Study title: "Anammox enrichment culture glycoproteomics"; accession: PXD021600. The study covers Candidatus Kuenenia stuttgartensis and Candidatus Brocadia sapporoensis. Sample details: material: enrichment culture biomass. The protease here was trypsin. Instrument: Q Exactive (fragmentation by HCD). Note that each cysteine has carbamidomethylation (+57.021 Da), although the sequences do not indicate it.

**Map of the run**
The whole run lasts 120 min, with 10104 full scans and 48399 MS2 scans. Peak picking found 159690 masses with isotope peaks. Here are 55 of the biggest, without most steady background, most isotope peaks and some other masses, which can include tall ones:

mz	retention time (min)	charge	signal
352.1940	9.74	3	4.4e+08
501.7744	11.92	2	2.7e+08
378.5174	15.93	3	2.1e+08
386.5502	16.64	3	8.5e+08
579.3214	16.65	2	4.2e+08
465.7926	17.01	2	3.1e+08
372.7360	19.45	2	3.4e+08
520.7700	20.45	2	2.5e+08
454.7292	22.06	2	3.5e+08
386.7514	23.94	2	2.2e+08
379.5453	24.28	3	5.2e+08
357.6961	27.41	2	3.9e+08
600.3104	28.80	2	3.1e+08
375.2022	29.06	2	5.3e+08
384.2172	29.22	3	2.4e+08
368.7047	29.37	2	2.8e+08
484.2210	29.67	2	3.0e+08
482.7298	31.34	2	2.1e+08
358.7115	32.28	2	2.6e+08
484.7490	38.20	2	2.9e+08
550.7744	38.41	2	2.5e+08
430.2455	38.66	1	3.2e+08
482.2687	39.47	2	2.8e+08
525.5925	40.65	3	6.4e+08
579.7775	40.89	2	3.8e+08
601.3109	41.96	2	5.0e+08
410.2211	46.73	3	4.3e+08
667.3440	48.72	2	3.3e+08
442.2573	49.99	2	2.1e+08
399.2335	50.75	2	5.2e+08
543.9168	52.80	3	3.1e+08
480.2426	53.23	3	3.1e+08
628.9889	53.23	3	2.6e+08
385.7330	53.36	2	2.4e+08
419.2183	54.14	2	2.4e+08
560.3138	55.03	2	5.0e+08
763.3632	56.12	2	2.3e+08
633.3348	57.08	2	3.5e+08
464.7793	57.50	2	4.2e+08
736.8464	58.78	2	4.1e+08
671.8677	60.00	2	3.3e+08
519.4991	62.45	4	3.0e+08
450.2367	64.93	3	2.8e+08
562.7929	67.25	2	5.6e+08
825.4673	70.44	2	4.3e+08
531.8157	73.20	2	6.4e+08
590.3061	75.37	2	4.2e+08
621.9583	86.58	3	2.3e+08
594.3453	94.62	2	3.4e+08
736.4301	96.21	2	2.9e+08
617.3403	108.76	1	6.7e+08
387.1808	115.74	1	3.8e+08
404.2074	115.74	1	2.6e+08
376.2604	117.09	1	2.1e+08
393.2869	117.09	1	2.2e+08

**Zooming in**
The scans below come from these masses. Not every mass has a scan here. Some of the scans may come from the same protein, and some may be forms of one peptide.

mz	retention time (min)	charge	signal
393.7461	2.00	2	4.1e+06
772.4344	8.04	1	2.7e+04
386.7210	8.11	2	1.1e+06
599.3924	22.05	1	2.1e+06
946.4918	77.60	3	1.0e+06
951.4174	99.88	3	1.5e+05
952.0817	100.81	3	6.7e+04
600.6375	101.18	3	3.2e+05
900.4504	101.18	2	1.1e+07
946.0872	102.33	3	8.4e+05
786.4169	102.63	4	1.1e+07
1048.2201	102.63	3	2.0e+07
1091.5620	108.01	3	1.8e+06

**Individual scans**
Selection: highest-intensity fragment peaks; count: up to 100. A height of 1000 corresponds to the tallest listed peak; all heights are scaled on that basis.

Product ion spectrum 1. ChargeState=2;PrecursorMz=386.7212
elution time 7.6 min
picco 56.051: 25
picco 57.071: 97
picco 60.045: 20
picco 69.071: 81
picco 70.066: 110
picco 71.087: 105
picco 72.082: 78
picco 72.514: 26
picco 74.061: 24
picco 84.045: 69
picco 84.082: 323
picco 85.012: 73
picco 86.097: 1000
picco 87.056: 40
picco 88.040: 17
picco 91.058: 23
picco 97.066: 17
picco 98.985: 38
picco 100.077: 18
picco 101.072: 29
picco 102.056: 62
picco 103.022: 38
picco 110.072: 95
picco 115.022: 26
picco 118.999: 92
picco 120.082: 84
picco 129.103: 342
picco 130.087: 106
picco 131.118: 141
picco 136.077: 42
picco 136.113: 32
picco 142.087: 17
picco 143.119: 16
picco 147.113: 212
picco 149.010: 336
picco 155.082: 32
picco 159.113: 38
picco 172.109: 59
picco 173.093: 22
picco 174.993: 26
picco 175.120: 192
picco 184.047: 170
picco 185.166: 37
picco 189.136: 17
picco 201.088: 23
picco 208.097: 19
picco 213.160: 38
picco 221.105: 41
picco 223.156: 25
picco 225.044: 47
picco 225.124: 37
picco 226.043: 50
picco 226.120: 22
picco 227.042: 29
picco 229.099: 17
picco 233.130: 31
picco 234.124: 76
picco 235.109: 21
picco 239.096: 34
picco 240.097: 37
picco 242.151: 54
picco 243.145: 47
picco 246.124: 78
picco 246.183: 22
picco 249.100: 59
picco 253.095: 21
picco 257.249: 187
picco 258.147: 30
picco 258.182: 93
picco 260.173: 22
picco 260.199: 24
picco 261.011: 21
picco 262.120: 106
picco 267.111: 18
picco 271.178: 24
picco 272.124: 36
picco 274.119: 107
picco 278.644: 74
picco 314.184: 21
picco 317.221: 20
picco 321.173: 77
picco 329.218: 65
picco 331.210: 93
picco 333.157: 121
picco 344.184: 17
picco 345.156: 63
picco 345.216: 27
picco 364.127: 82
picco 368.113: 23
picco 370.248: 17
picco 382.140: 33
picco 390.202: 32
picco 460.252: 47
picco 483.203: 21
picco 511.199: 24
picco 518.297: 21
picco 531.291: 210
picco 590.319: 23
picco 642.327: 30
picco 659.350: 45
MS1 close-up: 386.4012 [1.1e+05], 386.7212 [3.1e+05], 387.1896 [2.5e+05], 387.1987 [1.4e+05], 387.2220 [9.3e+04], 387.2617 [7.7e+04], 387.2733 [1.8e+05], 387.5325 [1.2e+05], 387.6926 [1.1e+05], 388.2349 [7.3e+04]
Explained peaks:
m/z 189.136: y1 +R[+14.0157]
m/z 260.173: y2 +A
m/z 331.210: y3 +A
m/z 460.252: y4 +E
m/z 531.291: y5 +A
m/z 659.350: y6 +Q
m/z 242.151: b2 +IQ
m/z 172.109: y1-NH3
m/z 243.145: y2-NH3
m/z 314.184: y3-NH3
m/z 642.327: y6-NH3
m/z 321.173: y6-H2O^2
m/z 225.124: b2-NH3
m/z 272.124: int. AEA
m/z 84.045: imm(E-H2O)
m/z 86.097: imm(L/I)
m/z 101.072: imm(Q)
m/z 102.056: imm(E)
Best hit: IQAEAAR[+14.0157]
Chance of being right: 75%
Protein: Putative hydroxylamine oxidoreductase hao (hao_2, A0A2C9CG41, Kuenenia stuttgartiensis), if the peptide is right

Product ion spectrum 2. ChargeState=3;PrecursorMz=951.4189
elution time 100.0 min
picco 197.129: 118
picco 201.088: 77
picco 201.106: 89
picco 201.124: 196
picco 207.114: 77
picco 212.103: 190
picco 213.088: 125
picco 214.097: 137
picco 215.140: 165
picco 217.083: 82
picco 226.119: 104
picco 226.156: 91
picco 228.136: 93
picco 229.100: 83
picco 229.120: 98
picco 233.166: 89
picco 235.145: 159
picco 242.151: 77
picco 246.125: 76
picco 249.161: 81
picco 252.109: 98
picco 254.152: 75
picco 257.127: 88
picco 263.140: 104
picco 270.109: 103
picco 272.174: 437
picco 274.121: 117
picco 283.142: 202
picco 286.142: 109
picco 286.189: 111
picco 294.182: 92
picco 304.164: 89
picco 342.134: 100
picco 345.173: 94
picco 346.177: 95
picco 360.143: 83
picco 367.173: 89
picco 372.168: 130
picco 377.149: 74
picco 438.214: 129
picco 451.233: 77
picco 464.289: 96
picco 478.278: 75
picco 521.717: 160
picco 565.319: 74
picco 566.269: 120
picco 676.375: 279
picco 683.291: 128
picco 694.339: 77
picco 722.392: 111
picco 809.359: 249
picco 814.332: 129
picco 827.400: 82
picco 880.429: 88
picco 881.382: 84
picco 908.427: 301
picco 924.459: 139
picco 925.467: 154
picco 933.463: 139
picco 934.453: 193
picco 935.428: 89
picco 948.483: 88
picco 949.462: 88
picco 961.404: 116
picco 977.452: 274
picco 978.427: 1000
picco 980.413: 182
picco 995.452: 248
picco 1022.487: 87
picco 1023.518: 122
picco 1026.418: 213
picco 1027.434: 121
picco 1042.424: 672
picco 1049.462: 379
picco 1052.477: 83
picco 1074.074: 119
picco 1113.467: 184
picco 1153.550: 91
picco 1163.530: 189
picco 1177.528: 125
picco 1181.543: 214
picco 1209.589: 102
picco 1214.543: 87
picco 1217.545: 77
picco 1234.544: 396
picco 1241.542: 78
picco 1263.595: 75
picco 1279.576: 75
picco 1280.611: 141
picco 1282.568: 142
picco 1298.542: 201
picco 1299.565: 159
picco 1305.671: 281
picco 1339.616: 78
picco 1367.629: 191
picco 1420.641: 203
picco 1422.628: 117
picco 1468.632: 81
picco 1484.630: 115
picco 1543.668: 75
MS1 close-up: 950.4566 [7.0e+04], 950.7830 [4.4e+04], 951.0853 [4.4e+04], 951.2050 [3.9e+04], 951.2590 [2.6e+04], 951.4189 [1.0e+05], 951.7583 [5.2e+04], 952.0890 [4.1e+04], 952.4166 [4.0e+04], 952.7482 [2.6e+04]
Explained peaks:
m/z 683.291: y5
m/z 814.332: y6 +M
m/z 1042.424: y8 +PM
m/z 521.717: y8^2
m/z 1113.467: y9 +A
m/z 1241.542: y10 +Q
m/z 1298.542: y11 +G
m/z 1484.630: y12 +W
m/z 367.173: b4
m/z 438.214: b5 +A
m/z 566.269: b6 +Q
m/z 694.339: b7 +Q
m/z 809.359: b8 +D
m/z 908.427: b9 +V
m/z 995.452: b10 +S
m/z 1181.543: b11 +W
m/z 1367.629: b12 +W
m/z 1049.462: y9-CH4SO
m/z 1177.528: y10-CH4SO
m/z 1234.544: y20-NH3^2
m/z 212.103: b3-H2O
m/z 977.452: b10-H2O
m/z 978.427: b10-NH3
m/z 1163.530: b11-H2O
m/z 880.429: a9
m/z 1153.550: a11
m/z 257.127: int. GQA
m/z 360.143: int. PMM
m/z 372.168: int. WGQ
Best hit: GTAHAQQDVSWWWGQAPMMM[+15.9949]EMTR picked at isotope +1
Chance of being right: 70%
Runners-up: GTAHAQQDVSWWWGQAPMMMEM[+15.9949]TR picked at isotope +1 (30%)
Protein: Putative hydroxylamine oxidoreductase hao (hao_2, A0A2C9CG41, Kuenenia stuttgartiensis)

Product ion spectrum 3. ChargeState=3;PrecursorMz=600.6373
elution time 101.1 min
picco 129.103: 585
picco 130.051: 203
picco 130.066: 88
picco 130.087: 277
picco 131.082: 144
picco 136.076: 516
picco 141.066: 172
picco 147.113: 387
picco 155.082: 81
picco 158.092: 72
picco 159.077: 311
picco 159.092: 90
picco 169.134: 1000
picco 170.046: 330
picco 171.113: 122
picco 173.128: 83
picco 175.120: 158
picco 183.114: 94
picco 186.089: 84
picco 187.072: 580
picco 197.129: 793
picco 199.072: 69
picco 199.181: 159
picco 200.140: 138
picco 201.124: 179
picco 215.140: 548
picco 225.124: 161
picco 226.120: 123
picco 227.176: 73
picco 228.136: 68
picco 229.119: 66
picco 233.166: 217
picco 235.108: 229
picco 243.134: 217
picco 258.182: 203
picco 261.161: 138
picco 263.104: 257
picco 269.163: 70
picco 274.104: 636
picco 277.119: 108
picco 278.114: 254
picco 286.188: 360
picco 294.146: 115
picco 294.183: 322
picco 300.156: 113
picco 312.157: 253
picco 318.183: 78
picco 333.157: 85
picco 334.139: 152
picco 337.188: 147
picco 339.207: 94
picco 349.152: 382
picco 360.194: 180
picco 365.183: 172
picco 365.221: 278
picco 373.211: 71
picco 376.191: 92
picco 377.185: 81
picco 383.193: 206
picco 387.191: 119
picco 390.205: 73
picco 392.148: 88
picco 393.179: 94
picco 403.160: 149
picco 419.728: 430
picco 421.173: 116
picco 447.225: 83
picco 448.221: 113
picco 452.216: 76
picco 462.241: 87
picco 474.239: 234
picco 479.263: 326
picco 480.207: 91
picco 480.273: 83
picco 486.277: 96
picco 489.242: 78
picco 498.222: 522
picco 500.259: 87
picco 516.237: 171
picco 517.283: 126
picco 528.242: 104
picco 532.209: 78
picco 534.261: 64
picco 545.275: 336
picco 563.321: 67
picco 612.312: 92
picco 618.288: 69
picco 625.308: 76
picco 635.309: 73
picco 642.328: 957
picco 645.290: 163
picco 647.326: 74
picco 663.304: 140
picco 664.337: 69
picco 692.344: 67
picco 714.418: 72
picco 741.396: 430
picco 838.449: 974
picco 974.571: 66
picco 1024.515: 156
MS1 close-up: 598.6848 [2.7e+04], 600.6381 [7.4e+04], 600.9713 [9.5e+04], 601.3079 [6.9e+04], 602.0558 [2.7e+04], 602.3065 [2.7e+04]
Explained peaks:
m/z 147.113: y1 +K
m/z 294.183: y2 +F
m/z 365.221: y3 +A
m/z 183.114: y3^2
m/z 479.263: y4 +N
m/z 642.328: y5 +Y
m/z 741.396: y6 +V
m/z 838.449: y7 +P
m/z 419.728: y7^2
m/z 1024.515: y9 +GE
m/z 243.134: b2 +EL
m/z 516.237: b5 +SAD
m/z 663.304: b6 +F
m/z 129.103: y1-H2O
m/z 130.087: y1-NH3
m/z 462.241: y4-NH3
m/z 225.124: b2-H2O
m/z 312.157: b3-H2O
m/z 383.193: b4-H2O
m/z 498.222: b5-H2O
m/z 645.290: b6-H2O
m/z 215.140: a2
m/z 635.309: a6
m/z 274.104: int. SAD
m/z 300.156: int. LGE
m/z 318.183: int. FLG
m/z 333.157: int. NAF
m/z 334.139: int. ADF
m/z 349.152: int. YNA
m/z 360.194: int. PVY
m/z 376.191: int. DFL
m/z 377.185: int. VYN
m/z 387.191: int. LSAD
m/z 421.173: int. SADF
m/z 447.225: int. ADFL
m/z 448.221: int. VYNA
m/z 474.239: int. PVYN
m/z 545.275: int. PVYNA
m/z 692.344: int. PVYNAF
m/z 136.076: imm(Y)
Best hit: ELSADFLGEPVYNAFK
Chance of being right: 99%
Protein: Putative hydroxylamine oxidoreductase hao (hao_2, A0A2C9CG41, Kuenenia stuttgartiensis)

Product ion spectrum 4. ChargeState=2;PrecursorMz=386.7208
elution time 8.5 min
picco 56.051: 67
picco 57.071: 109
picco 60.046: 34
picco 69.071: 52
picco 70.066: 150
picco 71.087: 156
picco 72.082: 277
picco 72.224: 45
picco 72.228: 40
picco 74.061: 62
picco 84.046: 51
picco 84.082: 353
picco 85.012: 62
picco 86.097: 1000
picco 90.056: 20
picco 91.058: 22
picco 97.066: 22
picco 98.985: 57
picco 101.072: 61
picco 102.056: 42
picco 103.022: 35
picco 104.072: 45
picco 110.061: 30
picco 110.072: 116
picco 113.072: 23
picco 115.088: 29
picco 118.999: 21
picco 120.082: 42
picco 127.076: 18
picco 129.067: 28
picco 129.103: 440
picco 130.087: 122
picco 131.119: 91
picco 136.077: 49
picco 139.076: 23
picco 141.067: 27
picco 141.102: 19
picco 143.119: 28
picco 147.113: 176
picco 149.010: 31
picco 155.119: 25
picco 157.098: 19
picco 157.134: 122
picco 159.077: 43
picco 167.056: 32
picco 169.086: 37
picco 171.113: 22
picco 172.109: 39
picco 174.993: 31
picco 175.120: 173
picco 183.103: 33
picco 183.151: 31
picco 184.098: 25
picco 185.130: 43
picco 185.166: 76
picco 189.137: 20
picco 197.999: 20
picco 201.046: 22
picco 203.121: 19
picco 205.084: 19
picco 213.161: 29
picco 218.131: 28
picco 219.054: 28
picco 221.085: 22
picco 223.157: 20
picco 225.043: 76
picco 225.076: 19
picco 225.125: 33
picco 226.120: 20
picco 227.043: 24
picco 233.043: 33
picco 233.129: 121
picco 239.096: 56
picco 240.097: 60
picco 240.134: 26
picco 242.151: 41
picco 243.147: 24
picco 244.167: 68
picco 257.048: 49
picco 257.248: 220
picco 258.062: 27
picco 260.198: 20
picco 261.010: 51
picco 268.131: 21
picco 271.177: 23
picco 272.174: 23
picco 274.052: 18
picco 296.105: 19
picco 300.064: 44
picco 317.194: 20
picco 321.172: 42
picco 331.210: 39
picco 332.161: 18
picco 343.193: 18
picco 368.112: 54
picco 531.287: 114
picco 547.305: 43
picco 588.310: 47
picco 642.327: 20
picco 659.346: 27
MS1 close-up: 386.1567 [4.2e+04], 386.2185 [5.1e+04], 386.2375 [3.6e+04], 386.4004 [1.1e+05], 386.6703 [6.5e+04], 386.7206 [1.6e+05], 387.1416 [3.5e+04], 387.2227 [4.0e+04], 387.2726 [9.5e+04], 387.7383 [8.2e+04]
Explained peaks: no ion series assigned
Best hit: unassigned

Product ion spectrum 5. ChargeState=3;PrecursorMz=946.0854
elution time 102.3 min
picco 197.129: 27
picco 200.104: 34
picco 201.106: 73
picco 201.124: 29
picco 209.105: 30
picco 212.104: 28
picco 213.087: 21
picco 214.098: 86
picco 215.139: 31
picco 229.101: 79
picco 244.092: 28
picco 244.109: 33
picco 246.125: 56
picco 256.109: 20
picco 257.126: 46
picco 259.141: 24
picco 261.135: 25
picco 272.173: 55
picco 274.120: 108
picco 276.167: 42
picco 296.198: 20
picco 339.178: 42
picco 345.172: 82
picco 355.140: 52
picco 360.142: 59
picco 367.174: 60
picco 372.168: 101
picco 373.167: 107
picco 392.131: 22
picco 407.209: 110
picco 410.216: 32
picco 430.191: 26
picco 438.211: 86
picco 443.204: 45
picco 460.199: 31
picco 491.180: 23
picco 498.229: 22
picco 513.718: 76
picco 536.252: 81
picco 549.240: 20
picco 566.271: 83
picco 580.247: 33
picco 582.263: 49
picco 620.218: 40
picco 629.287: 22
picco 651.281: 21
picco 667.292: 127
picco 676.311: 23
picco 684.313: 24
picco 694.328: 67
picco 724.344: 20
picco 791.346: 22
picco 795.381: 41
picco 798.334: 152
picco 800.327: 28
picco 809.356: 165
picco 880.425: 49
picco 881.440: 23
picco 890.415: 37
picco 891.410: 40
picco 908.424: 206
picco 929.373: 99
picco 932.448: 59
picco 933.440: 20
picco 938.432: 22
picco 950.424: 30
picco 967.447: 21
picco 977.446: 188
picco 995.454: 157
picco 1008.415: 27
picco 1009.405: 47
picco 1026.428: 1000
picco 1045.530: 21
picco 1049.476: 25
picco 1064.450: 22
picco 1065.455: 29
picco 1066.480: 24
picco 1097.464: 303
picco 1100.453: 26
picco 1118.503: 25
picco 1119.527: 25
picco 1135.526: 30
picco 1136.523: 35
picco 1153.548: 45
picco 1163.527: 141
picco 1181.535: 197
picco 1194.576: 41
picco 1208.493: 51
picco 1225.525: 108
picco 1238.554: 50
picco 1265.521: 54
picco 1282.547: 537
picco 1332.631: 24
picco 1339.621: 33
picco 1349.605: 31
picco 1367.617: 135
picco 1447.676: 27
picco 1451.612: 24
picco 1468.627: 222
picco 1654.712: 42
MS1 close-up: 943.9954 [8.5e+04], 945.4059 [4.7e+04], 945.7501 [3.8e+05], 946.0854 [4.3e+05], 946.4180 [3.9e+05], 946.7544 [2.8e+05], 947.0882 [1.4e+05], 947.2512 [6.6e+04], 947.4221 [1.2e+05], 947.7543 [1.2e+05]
Explained peaks:
m/z 276.167: y2 +TR
m/z 407.209: y3 +M
m/z 536.252: y4 +E
m/z 667.292: y5 +M
m/z 798.334: y6 +M
m/z 929.373: y7 +M
m/z 1026.428: y8 +P
m/z 513.718: y8^2
m/z 1097.464: y9 +A
m/z 549.240: y9^2
m/z 1225.525: y10 +Q
m/z 1282.547: y11 +G
m/z 1468.627: y12 +W
m/z 1654.712: y13 +W
m/z 367.174: b4
m/z 438.211: b5 +A
m/z 566.271: b6 +Q
m/z 694.328: b7 +Q
m/z 809.356: b8 +D
m/z 908.424: b9 +V
m/z 995.454: b10 +S
m/z 498.229: b10^2
m/z 1181.535: b11 +W
m/z 1367.617: b12 +W
m/z 684.313: b12^2
m/z 259.141: y2-NH3
m/z 1008.415: y8-H2O
m/z 1009.405: y8-NH3
m/z 1208.493: y10-NH3
m/z 1265.521: y11-NH3
m/z 1451.612: y12-NH3
m/z 212.104: b3-H2O
m/z 791.346: b8-H2O
m/z 890.415: b9-H2O
m/z 977.446: b10-H2O
m/z 1163.527: b11-H2O
m/z 582.263: b11-H2O^2
m/z 1349.605: b12-H2O
m/z 339.178: a4
m/z 410.216: a5
m/z 880.425: a9
m/z 1153.548: a11
m/z 1339.621: a12
m/z 200.104: int. AQ
m/z 201.106: int. PM-CO
m/z 209.105: int. AH
m/z 229.101: int. PM
m/z 244.092: int. QD
m/z 244.109: int. WG
m/z 246.125: int. SW-CO
m/z 256.109: int. SW-H2O
m/z 257.126: int. QQ
m/z 274.120: int. SW
m/z 345.172: int. WW-CO
m/z 360.142: int. PMM
m/z 372.168: int. WGQ
m/z 373.167: int. WW
m/z 392.131: int. MME
m/z 430.191: int. WWG
m/z 443.204: int. WGQA
m/z 460.199: int. SWW
m/z 491.180: int. PMMM
Best hit: GTAHAQQDVSWWWGQAPMMMEMTR picked at isotope +1
Chance of being right: 99%
Protein: Putative hydroxylamine oxidoreductase hao (hao_2, A0A2C9CG41, Kuenenia stuttgartiensis)

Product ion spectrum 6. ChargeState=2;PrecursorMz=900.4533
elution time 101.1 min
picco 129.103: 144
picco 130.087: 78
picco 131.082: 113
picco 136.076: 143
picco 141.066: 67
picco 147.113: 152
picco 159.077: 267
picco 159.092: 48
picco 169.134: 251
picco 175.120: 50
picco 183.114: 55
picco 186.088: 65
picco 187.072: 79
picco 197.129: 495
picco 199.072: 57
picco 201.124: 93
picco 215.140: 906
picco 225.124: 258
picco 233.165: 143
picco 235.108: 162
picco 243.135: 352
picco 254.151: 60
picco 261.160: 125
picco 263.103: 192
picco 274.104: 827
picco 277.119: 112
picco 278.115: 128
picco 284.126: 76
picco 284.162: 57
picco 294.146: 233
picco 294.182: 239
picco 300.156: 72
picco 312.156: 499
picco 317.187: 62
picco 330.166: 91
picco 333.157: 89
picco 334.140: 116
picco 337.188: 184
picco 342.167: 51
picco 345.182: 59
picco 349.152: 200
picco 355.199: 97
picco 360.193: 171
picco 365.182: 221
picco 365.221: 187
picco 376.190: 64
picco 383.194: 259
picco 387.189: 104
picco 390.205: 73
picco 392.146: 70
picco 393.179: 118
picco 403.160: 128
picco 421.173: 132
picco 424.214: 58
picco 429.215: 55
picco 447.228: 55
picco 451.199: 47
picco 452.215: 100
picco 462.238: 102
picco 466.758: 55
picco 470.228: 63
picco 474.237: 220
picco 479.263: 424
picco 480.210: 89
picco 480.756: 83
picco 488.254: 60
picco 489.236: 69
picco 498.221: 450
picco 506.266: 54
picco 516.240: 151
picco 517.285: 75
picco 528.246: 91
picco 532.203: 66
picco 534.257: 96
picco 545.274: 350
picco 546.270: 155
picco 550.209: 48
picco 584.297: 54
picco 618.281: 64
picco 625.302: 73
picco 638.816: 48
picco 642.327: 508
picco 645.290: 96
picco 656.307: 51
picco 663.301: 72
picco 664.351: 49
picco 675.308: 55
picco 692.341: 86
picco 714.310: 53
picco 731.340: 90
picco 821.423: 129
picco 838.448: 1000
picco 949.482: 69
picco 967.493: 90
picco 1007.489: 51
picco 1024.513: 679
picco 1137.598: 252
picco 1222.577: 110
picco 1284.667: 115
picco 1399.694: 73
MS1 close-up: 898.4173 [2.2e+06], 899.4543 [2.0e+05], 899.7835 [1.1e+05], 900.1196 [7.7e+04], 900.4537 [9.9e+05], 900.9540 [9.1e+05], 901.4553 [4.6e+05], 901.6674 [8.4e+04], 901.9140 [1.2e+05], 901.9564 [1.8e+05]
The same neutral mass as scan 3, in a different charge state and at about the same time. Shared peaks include scan 3's b6, y1, y2, y3, y4, y5, y7 and y9.
Explained peaks:
m/z 147.113: y1 +K
m/z 294.182: y2 +F
m/z 365.221: y3 +A
m/z 479.263: y4 +N
m/z 642.327: y5 +Y
m/z 838.448: y7 +PV
m/z 967.493: y8 +E
m/z 1024.513: y9 +G
m/z 1137.598: y10 +L
m/z 1284.667: y11 +F
m/z 1399.694: y12 +D
m/z 243.135: b2 +EL
m/z 330.166: b3 +S
m/z 663.301: b6 +ADF
m/z 129.103: y1-H2O
m/z 130.087: y1-NH3
m/z 462.238: y4-NH3
m/z 625.302: y5-NH3
m/z 821.423: y7-NH3
m/z 949.482: y8-H2O
m/z 1007.489: y9-NH3
m/z 225.124: b2-H2O
m/z 312.156: b3-H2O
m/z 383.194: b4-H2O
m/z 498.221: b5-H2O
m/z 645.290: b6-H2O
m/z 215.140: a2
m/z 131.082: int. SA-CO
m/z 141.066: int. SA-H2O
m/z 159.077: int. SA
m/z 169.134: int. PV-CO
m/z 183.114: int. LS-H2O
m/z 186.088: int. NA
m/z 187.072: int. AD
m/z 197.129: int. PV
m/z 201.124: int. LS
m/z 233.165: int. FL-CO
m/z 235.108: int. DF-CO
m/z 261.160: int. FL
m/z 263.103: int. DF
m/z 274.104: int. SAD
m/z 278.115: int. YN
m/z 284.126: int. GEP
m/z 300.156: int. LGE
m/z 333.157: int. NAF
m/z 334.140: int. ADF
m/z 349.152: int. YNA
m/z 360.193: int. PVY
m/z 376.190: int. DFL
m/z 387.189: int. LSAD
m/z 421.173: int. SADF
m/z 447.228: int. ADFL
m/z 474.237: int. PVYN
m/z 489.236: int. EPVY
m/z 545.274: int. PVYNA
m/z 692.341: int. PVYNAF
m/z 136.076: imm(Y)
Best hit: ELSADFLGEPVYNAFK
Chance of being right: 99%
Protein: Putative hydroxylamine oxidoreductase hao (hao_2, A0A2C9CG41, Kuenenia stuttgartiensis)

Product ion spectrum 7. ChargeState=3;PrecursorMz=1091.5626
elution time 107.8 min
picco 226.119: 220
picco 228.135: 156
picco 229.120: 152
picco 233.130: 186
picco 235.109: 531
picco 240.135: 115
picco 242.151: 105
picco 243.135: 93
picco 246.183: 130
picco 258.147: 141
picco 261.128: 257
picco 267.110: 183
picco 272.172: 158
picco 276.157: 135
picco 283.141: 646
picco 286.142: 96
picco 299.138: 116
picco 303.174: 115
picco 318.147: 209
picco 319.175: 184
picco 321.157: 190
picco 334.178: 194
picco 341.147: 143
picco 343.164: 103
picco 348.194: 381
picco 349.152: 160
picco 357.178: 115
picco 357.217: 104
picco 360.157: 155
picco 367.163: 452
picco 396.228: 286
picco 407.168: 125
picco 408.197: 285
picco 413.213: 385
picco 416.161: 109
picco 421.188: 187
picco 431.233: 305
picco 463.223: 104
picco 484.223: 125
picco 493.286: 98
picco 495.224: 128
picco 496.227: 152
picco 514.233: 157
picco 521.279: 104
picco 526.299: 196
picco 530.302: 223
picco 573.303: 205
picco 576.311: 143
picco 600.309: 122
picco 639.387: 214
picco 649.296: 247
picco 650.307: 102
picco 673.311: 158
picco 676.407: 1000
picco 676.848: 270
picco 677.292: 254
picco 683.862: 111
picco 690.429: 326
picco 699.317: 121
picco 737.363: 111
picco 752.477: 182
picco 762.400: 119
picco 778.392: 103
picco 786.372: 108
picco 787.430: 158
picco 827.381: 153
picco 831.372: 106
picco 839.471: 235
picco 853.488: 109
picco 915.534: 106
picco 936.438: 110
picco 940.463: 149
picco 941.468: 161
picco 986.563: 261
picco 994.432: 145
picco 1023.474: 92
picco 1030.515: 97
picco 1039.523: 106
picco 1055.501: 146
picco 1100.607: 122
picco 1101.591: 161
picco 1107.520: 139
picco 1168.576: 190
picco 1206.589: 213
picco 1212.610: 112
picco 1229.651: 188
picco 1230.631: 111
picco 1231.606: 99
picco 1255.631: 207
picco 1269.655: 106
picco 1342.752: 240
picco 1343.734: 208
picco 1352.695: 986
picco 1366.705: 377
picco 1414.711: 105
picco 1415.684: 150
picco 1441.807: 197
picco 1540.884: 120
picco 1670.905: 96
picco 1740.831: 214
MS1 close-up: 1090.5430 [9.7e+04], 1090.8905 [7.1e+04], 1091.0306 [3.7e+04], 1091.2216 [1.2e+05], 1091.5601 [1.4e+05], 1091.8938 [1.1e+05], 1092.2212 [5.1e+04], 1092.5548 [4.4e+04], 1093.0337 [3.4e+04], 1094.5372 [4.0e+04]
Explained peaks: no ion series assigned
Best hit: no peptide assigned

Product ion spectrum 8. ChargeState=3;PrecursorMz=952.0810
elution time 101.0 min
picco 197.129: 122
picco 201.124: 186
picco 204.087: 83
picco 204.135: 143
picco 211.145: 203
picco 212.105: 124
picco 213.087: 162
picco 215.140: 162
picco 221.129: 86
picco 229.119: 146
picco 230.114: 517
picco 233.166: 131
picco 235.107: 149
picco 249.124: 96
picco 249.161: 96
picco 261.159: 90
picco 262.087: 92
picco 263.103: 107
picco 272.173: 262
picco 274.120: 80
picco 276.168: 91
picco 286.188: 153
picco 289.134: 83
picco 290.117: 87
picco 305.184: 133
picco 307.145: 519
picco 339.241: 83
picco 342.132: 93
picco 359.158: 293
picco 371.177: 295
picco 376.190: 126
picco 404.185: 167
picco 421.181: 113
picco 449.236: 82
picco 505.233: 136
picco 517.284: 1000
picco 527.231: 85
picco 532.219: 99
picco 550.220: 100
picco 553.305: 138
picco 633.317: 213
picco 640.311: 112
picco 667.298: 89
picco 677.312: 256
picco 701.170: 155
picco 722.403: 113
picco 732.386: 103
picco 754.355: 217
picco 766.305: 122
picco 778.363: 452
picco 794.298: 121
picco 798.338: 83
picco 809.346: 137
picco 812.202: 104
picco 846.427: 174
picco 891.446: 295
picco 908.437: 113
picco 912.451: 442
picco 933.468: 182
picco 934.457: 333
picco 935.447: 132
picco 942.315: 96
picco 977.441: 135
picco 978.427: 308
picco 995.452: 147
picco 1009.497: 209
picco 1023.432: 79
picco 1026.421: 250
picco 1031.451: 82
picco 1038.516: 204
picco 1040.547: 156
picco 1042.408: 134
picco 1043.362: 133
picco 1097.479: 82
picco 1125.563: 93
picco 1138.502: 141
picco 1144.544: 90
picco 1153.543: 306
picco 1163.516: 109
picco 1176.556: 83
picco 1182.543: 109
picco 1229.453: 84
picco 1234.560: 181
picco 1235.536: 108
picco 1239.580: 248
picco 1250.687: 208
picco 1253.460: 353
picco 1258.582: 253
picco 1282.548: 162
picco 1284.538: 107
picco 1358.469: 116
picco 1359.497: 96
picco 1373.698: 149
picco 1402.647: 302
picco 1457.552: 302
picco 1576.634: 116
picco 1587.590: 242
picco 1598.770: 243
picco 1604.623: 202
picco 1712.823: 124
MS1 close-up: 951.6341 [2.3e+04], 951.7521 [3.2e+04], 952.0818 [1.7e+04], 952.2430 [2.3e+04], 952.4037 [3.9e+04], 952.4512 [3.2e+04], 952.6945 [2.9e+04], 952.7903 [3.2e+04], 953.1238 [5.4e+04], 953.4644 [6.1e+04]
Explained peaks:
m/z 276.168: y2 +TR
m/z 667.298: y5 +MEM
m/z 798.338: y6 +M
m/z 1026.421: y8 +PM
m/z 1097.479: y9 +A
m/z 1282.548: y11 +GQ
m/z 230.114: b3 +GTA
m/z 809.346: b8
m/z 908.437: b9 +V
m/z 995.452: b10 +S
m/z 212.105: b3-H2O
m/z 677.312: b7-NH3
m/z 977.441: b10-H2O
m/z 978.427: b10-NH3
m/z 1163.516: b11-H2O
Best hit: GTAHAQQDVSWW[+15.9949]WGQAPMMMEMTR picked at isotope +3
Chance of being right: 30%
Runners-up: GTAHAQQDVSWWW[+15.9949]GQAPMMMEMTR picked at isotope +3 (30%); GTAHAQQDVSW[+15.9949]WWGQAPMMMEMTR picked at isotope +3 (5%)
Protein: Putative hydroxylamine oxidoreductase hao (hao_2, A0A2C9CG41, Kuenenia stuttgartiensis), if the peptide is right

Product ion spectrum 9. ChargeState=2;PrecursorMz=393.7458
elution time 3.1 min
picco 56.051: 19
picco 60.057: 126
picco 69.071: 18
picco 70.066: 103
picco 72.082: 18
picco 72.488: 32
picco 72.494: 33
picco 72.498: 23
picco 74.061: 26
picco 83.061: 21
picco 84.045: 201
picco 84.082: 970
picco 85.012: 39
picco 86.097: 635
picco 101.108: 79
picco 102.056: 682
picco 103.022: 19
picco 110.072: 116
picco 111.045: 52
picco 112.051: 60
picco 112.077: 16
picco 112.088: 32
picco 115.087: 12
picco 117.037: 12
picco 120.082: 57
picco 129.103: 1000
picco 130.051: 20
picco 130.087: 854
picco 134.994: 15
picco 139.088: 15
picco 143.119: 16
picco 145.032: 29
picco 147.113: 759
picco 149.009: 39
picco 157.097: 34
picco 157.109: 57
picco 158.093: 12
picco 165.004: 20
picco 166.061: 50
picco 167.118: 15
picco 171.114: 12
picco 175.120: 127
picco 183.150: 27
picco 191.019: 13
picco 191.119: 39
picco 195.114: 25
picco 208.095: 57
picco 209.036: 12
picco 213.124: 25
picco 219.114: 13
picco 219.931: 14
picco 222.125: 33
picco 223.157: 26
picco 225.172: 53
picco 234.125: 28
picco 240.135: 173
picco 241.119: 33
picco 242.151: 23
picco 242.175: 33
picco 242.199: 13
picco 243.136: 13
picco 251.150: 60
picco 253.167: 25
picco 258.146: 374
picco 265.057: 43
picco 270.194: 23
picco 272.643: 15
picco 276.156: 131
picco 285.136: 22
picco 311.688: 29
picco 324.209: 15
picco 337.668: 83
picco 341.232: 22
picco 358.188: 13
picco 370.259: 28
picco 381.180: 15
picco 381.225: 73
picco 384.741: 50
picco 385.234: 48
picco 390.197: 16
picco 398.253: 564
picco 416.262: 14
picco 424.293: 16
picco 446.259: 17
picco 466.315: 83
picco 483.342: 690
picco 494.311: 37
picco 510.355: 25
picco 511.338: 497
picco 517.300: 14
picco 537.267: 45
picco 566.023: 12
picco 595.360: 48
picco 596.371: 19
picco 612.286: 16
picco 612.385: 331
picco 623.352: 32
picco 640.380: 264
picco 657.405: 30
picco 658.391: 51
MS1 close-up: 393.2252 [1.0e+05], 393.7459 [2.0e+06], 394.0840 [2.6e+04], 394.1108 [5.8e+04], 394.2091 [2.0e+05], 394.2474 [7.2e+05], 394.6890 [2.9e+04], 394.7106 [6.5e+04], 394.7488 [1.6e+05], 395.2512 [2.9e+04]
Explained peaks:
m/z 147.113: y1 +K
m/z 276.156: y2 +E
m/z 446.259: y4 +GI
m/z 517.300: y5 +A
m/z 270.194: b2 +RL
m/z 341.232: b3 +A
m/z 398.253: b4 +G
m/z 511.338: b5 +I
m/z 640.380: b6 +E
m/z 129.103: y1-H2O
m/z 130.087: y1-NH3
m/z 258.146: y2-H2O
m/z 253.167: b2-NH3
m/z 381.225: b4-NH3
m/z 191.119: b4-NH3^2
m/z 494.311: b5-NH3
m/z 623.352: b6-NH3
m/z 311.688: b6-H2O^2
m/z 242.199: a2
m/z 370.259: a4
m/z 483.342: a5
m/z 612.385: a6
m/z 384.741: p-H2O^2
m/z 385.234: p-NH3^2
m/z 143.119: int. GI-CO
m/z 171.114: int. GI
m/z 242.151: int. LAG
m/z 243.136: int. IE
m/z 84.045: imm(E-H2O)
m/z 84.082: imm(K-NH3)
m/z 86.097: imm(L/I)
m/z 101.108: imm(K)
m/z 102.056: imm(E)
m/z 112.088: imm(R-NH3)
Best hit: RLAGIEK
Chance of being right: 99%
Protein: Putative hydroxylamine oxidoreductase hao (hao_2, A0A2C9CG41, Kuenenia stuttgartiensis)

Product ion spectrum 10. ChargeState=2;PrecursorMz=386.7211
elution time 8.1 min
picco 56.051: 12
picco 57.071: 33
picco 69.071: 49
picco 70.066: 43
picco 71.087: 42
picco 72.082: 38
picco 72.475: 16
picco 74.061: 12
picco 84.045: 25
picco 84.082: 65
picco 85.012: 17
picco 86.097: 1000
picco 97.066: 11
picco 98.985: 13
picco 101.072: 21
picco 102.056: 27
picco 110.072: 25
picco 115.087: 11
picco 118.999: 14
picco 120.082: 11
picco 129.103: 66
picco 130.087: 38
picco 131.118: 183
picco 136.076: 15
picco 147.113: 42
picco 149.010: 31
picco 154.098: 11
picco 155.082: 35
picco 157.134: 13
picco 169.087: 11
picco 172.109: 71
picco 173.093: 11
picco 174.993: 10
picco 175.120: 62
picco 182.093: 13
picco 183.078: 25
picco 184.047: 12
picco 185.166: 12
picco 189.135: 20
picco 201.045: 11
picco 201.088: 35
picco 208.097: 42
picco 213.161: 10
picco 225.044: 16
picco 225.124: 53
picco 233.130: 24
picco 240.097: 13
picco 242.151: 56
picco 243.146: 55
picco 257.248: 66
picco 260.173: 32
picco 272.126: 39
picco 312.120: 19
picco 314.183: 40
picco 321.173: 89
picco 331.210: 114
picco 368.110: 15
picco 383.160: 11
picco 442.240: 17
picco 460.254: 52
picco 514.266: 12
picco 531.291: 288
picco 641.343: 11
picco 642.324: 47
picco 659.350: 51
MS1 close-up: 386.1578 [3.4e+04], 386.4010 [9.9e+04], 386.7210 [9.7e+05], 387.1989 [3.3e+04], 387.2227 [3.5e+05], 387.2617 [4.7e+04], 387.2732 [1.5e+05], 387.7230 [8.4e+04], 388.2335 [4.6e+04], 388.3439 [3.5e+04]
Explained peaks:
m/z 189.135: y1 +R[+14.0157]
m/z 260.173: y2 +A
m/z 331.210: y3 +A
m/z 460.254: y4 +E
m/z 531.291: y5 +A
m/z 659.350: y6 +Q
m/z 242.151: b2 +IQ
m/z 172.109: y1-NH3
m/z 243.146: y2-NH3
m/z 314.183: y3-NH3
m/z 442.240: y4-H2O
m/z 514.266: y5-NH3
m/z 641.343: y6-H2O
m/z 642.324: y6-NH3
m/z 321.173: y6-H2O^2
m/z 225.124: b2-NH3
m/z 173.093: int. AE-CO
m/z 183.078: int. AE-H2O
m/z 201.088: int. AE
m/z 272.126: int. AEA
m/z 84.045: imm(E-H2O)
m/z 86.097: imm(L/I)
m/z 101.072: imm(Q)
m/z 102.056: imm(E)
Best hit: IQAEAAR[+14.0157]
Chance of being right: 90%
Protein: Putative hydroxylamine oxidoreductase hao (hao_2, A0A2C9CG41, Kuenenia stuttgartiensis)

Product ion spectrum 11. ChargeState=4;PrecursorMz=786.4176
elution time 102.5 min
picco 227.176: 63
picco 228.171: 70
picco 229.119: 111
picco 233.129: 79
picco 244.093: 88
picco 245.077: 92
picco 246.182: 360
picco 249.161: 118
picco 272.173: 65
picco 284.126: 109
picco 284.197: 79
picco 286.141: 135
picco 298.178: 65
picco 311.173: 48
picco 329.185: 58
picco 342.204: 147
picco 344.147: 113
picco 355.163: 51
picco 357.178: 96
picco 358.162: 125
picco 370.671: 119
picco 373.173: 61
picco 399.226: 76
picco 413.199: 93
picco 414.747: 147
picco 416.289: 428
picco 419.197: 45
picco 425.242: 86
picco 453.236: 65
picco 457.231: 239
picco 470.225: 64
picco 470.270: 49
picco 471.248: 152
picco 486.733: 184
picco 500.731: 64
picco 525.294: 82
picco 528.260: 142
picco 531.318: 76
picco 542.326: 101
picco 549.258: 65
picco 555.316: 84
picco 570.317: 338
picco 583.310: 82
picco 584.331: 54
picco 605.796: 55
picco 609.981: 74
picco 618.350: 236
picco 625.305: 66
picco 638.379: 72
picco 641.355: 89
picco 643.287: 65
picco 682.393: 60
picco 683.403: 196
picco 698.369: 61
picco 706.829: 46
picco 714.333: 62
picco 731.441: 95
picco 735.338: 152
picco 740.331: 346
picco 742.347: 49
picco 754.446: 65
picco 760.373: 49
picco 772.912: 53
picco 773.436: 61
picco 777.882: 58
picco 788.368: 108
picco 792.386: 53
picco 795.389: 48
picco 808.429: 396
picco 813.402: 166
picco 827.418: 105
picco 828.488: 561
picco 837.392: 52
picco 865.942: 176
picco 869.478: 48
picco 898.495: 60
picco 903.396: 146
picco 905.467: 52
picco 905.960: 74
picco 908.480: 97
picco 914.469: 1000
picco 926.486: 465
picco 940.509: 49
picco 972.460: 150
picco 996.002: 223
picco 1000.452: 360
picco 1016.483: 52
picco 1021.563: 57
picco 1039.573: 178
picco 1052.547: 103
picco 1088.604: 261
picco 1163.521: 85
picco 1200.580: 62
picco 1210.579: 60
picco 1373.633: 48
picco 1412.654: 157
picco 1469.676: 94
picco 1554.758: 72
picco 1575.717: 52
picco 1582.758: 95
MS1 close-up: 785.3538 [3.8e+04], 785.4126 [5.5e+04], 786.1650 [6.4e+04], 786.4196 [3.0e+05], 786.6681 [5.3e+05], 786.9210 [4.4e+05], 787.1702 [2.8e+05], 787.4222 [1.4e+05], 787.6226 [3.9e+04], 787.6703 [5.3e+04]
Explained peaks:
m/z 246.182: y2 +VK
m/z 416.289: y4 +GI
m/z 531.318: y5 +D
m/z 618.350: y6 +S
m/z 828.488: y8 +PL
m/z 414.747: y8^2
m/z 1088.604: y10 +PY
m/z 772.912: y14^2
m/z 808.429: y15^2 +A
m/z 865.942: y16^2 +D
m/z 914.469: y17^2 +P
m/z 609.981: y17^3
m/z 996.002: y18^2 +Y
m/z 1052.547: y19^2 +L
m/z 342.204: b3 +IVE
m/z 457.231: b4 +D
m/z 570.317: b5 +L
m/z 683.403: b6 +I
m/z 926.486: b9 +ADG
m/z 1039.573: b10 +L
m/z 228.171: y2-H2O
m/z 905.467: y17-H2O^2
m/z 905.960: y17-NH3^2
m/z 908.480: b9-H2O
m/z 1021.563: b10-H2O
m/z 898.495: a9
m/z 227.176: int. LI
m/z 229.119: int. VE
m/z 244.093: int. ADG
m/z 245.077: int. ED
m/z 284.126: int. PDA
m/z 284.197: int. GLL
m/z 286.141: int. DGL
m/z 298.178: int. PLS
m/z 344.147: int. VED
m/z 355.163: int. PDAA
m/z 357.178: int. IADG
m/z 358.162: int. EDL
m/z 373.173: int. LSDG
m/z 399.226: int. DGLL
m/z 470.225: int. PLSDG
m/z 471.248: int. EDLI
m/z 583.310: int. PLSDGI
m/z 625.305: int. PDAANR
Best hit: IVEDLIADGLLYPDAANRDPYPLSDGIVK
Chance of being right: 99%
Protein: Putative hydroxylamine oxidoreductase hao (hao_2, A0A2C9CG41, Kuenenia stuttgartiensis)

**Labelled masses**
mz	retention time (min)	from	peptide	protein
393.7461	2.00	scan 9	RLAGIEK	Putative hydroxylamine oxidoreductase hao (A0A2C9CG41)
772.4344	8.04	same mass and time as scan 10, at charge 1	IQAEAAR[+14.0157]	Putative hydroxylamine oxidoreductase hao (A0A2C9CG41)
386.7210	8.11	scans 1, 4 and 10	IQAEAAR[+14.0157]	Putative hydroxylamine oxidoreductase hao (A0A2C9CG41)
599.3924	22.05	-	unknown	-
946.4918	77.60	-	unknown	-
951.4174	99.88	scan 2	GTAHAQQDVSWWWGQAPMMM[+15.9949]EMTR picked at isotope +1 (site uncertain)	Putative hydroxylamine oxidoreductase hao (A0A2C9CG41)
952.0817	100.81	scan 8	GTAHAQQDVSWW[+15.9949]WGQAPMMMEMTR picked at isotope +3 (only a guess)	Putative hydroxylamine oxidoreductase hao (A0A2C9CG41), if the peptide is right
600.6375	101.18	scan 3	ELSADFLGEPVYNAFK	Putative hydroxylamine oxidoreductase hao (A0A2C9CG41)
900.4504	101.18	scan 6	ELSADFLGEPVYNAFK	Putative hydroxylamine oxidoreductase hao (A0A2C9CG41)
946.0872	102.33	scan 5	GTAHAQQDVSWWWGQAPMMMEMTR picked at isotope +1	Putative hydroxylamine oxidoreductase hao (A0A2C9CG41)
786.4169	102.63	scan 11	IVEDLIADGLLYPDAANRDPYPLSDGIVK	Putative hydroxylamine oxidoreductase hao (A0A2C9CG41)
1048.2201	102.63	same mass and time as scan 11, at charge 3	IVEDLIADGLLYPDAANRDPYPLSDGIVK	Putative hydroxylamine oxidoreductase hao (A0A2C9CG41)
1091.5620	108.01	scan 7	unknown	-

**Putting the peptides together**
- Scans 2, 3, 5, 6, 9, 10 and 11: 5 peptides of Putative hydroxylamine oxidoreductase hao (hao_2, A0A2C9CG41, Kuenenia stuttgartiensis). These scans cover residues 411-455, 502-532 and 535-541 of its 545 residues. Scans 1 and 8 may belong here too.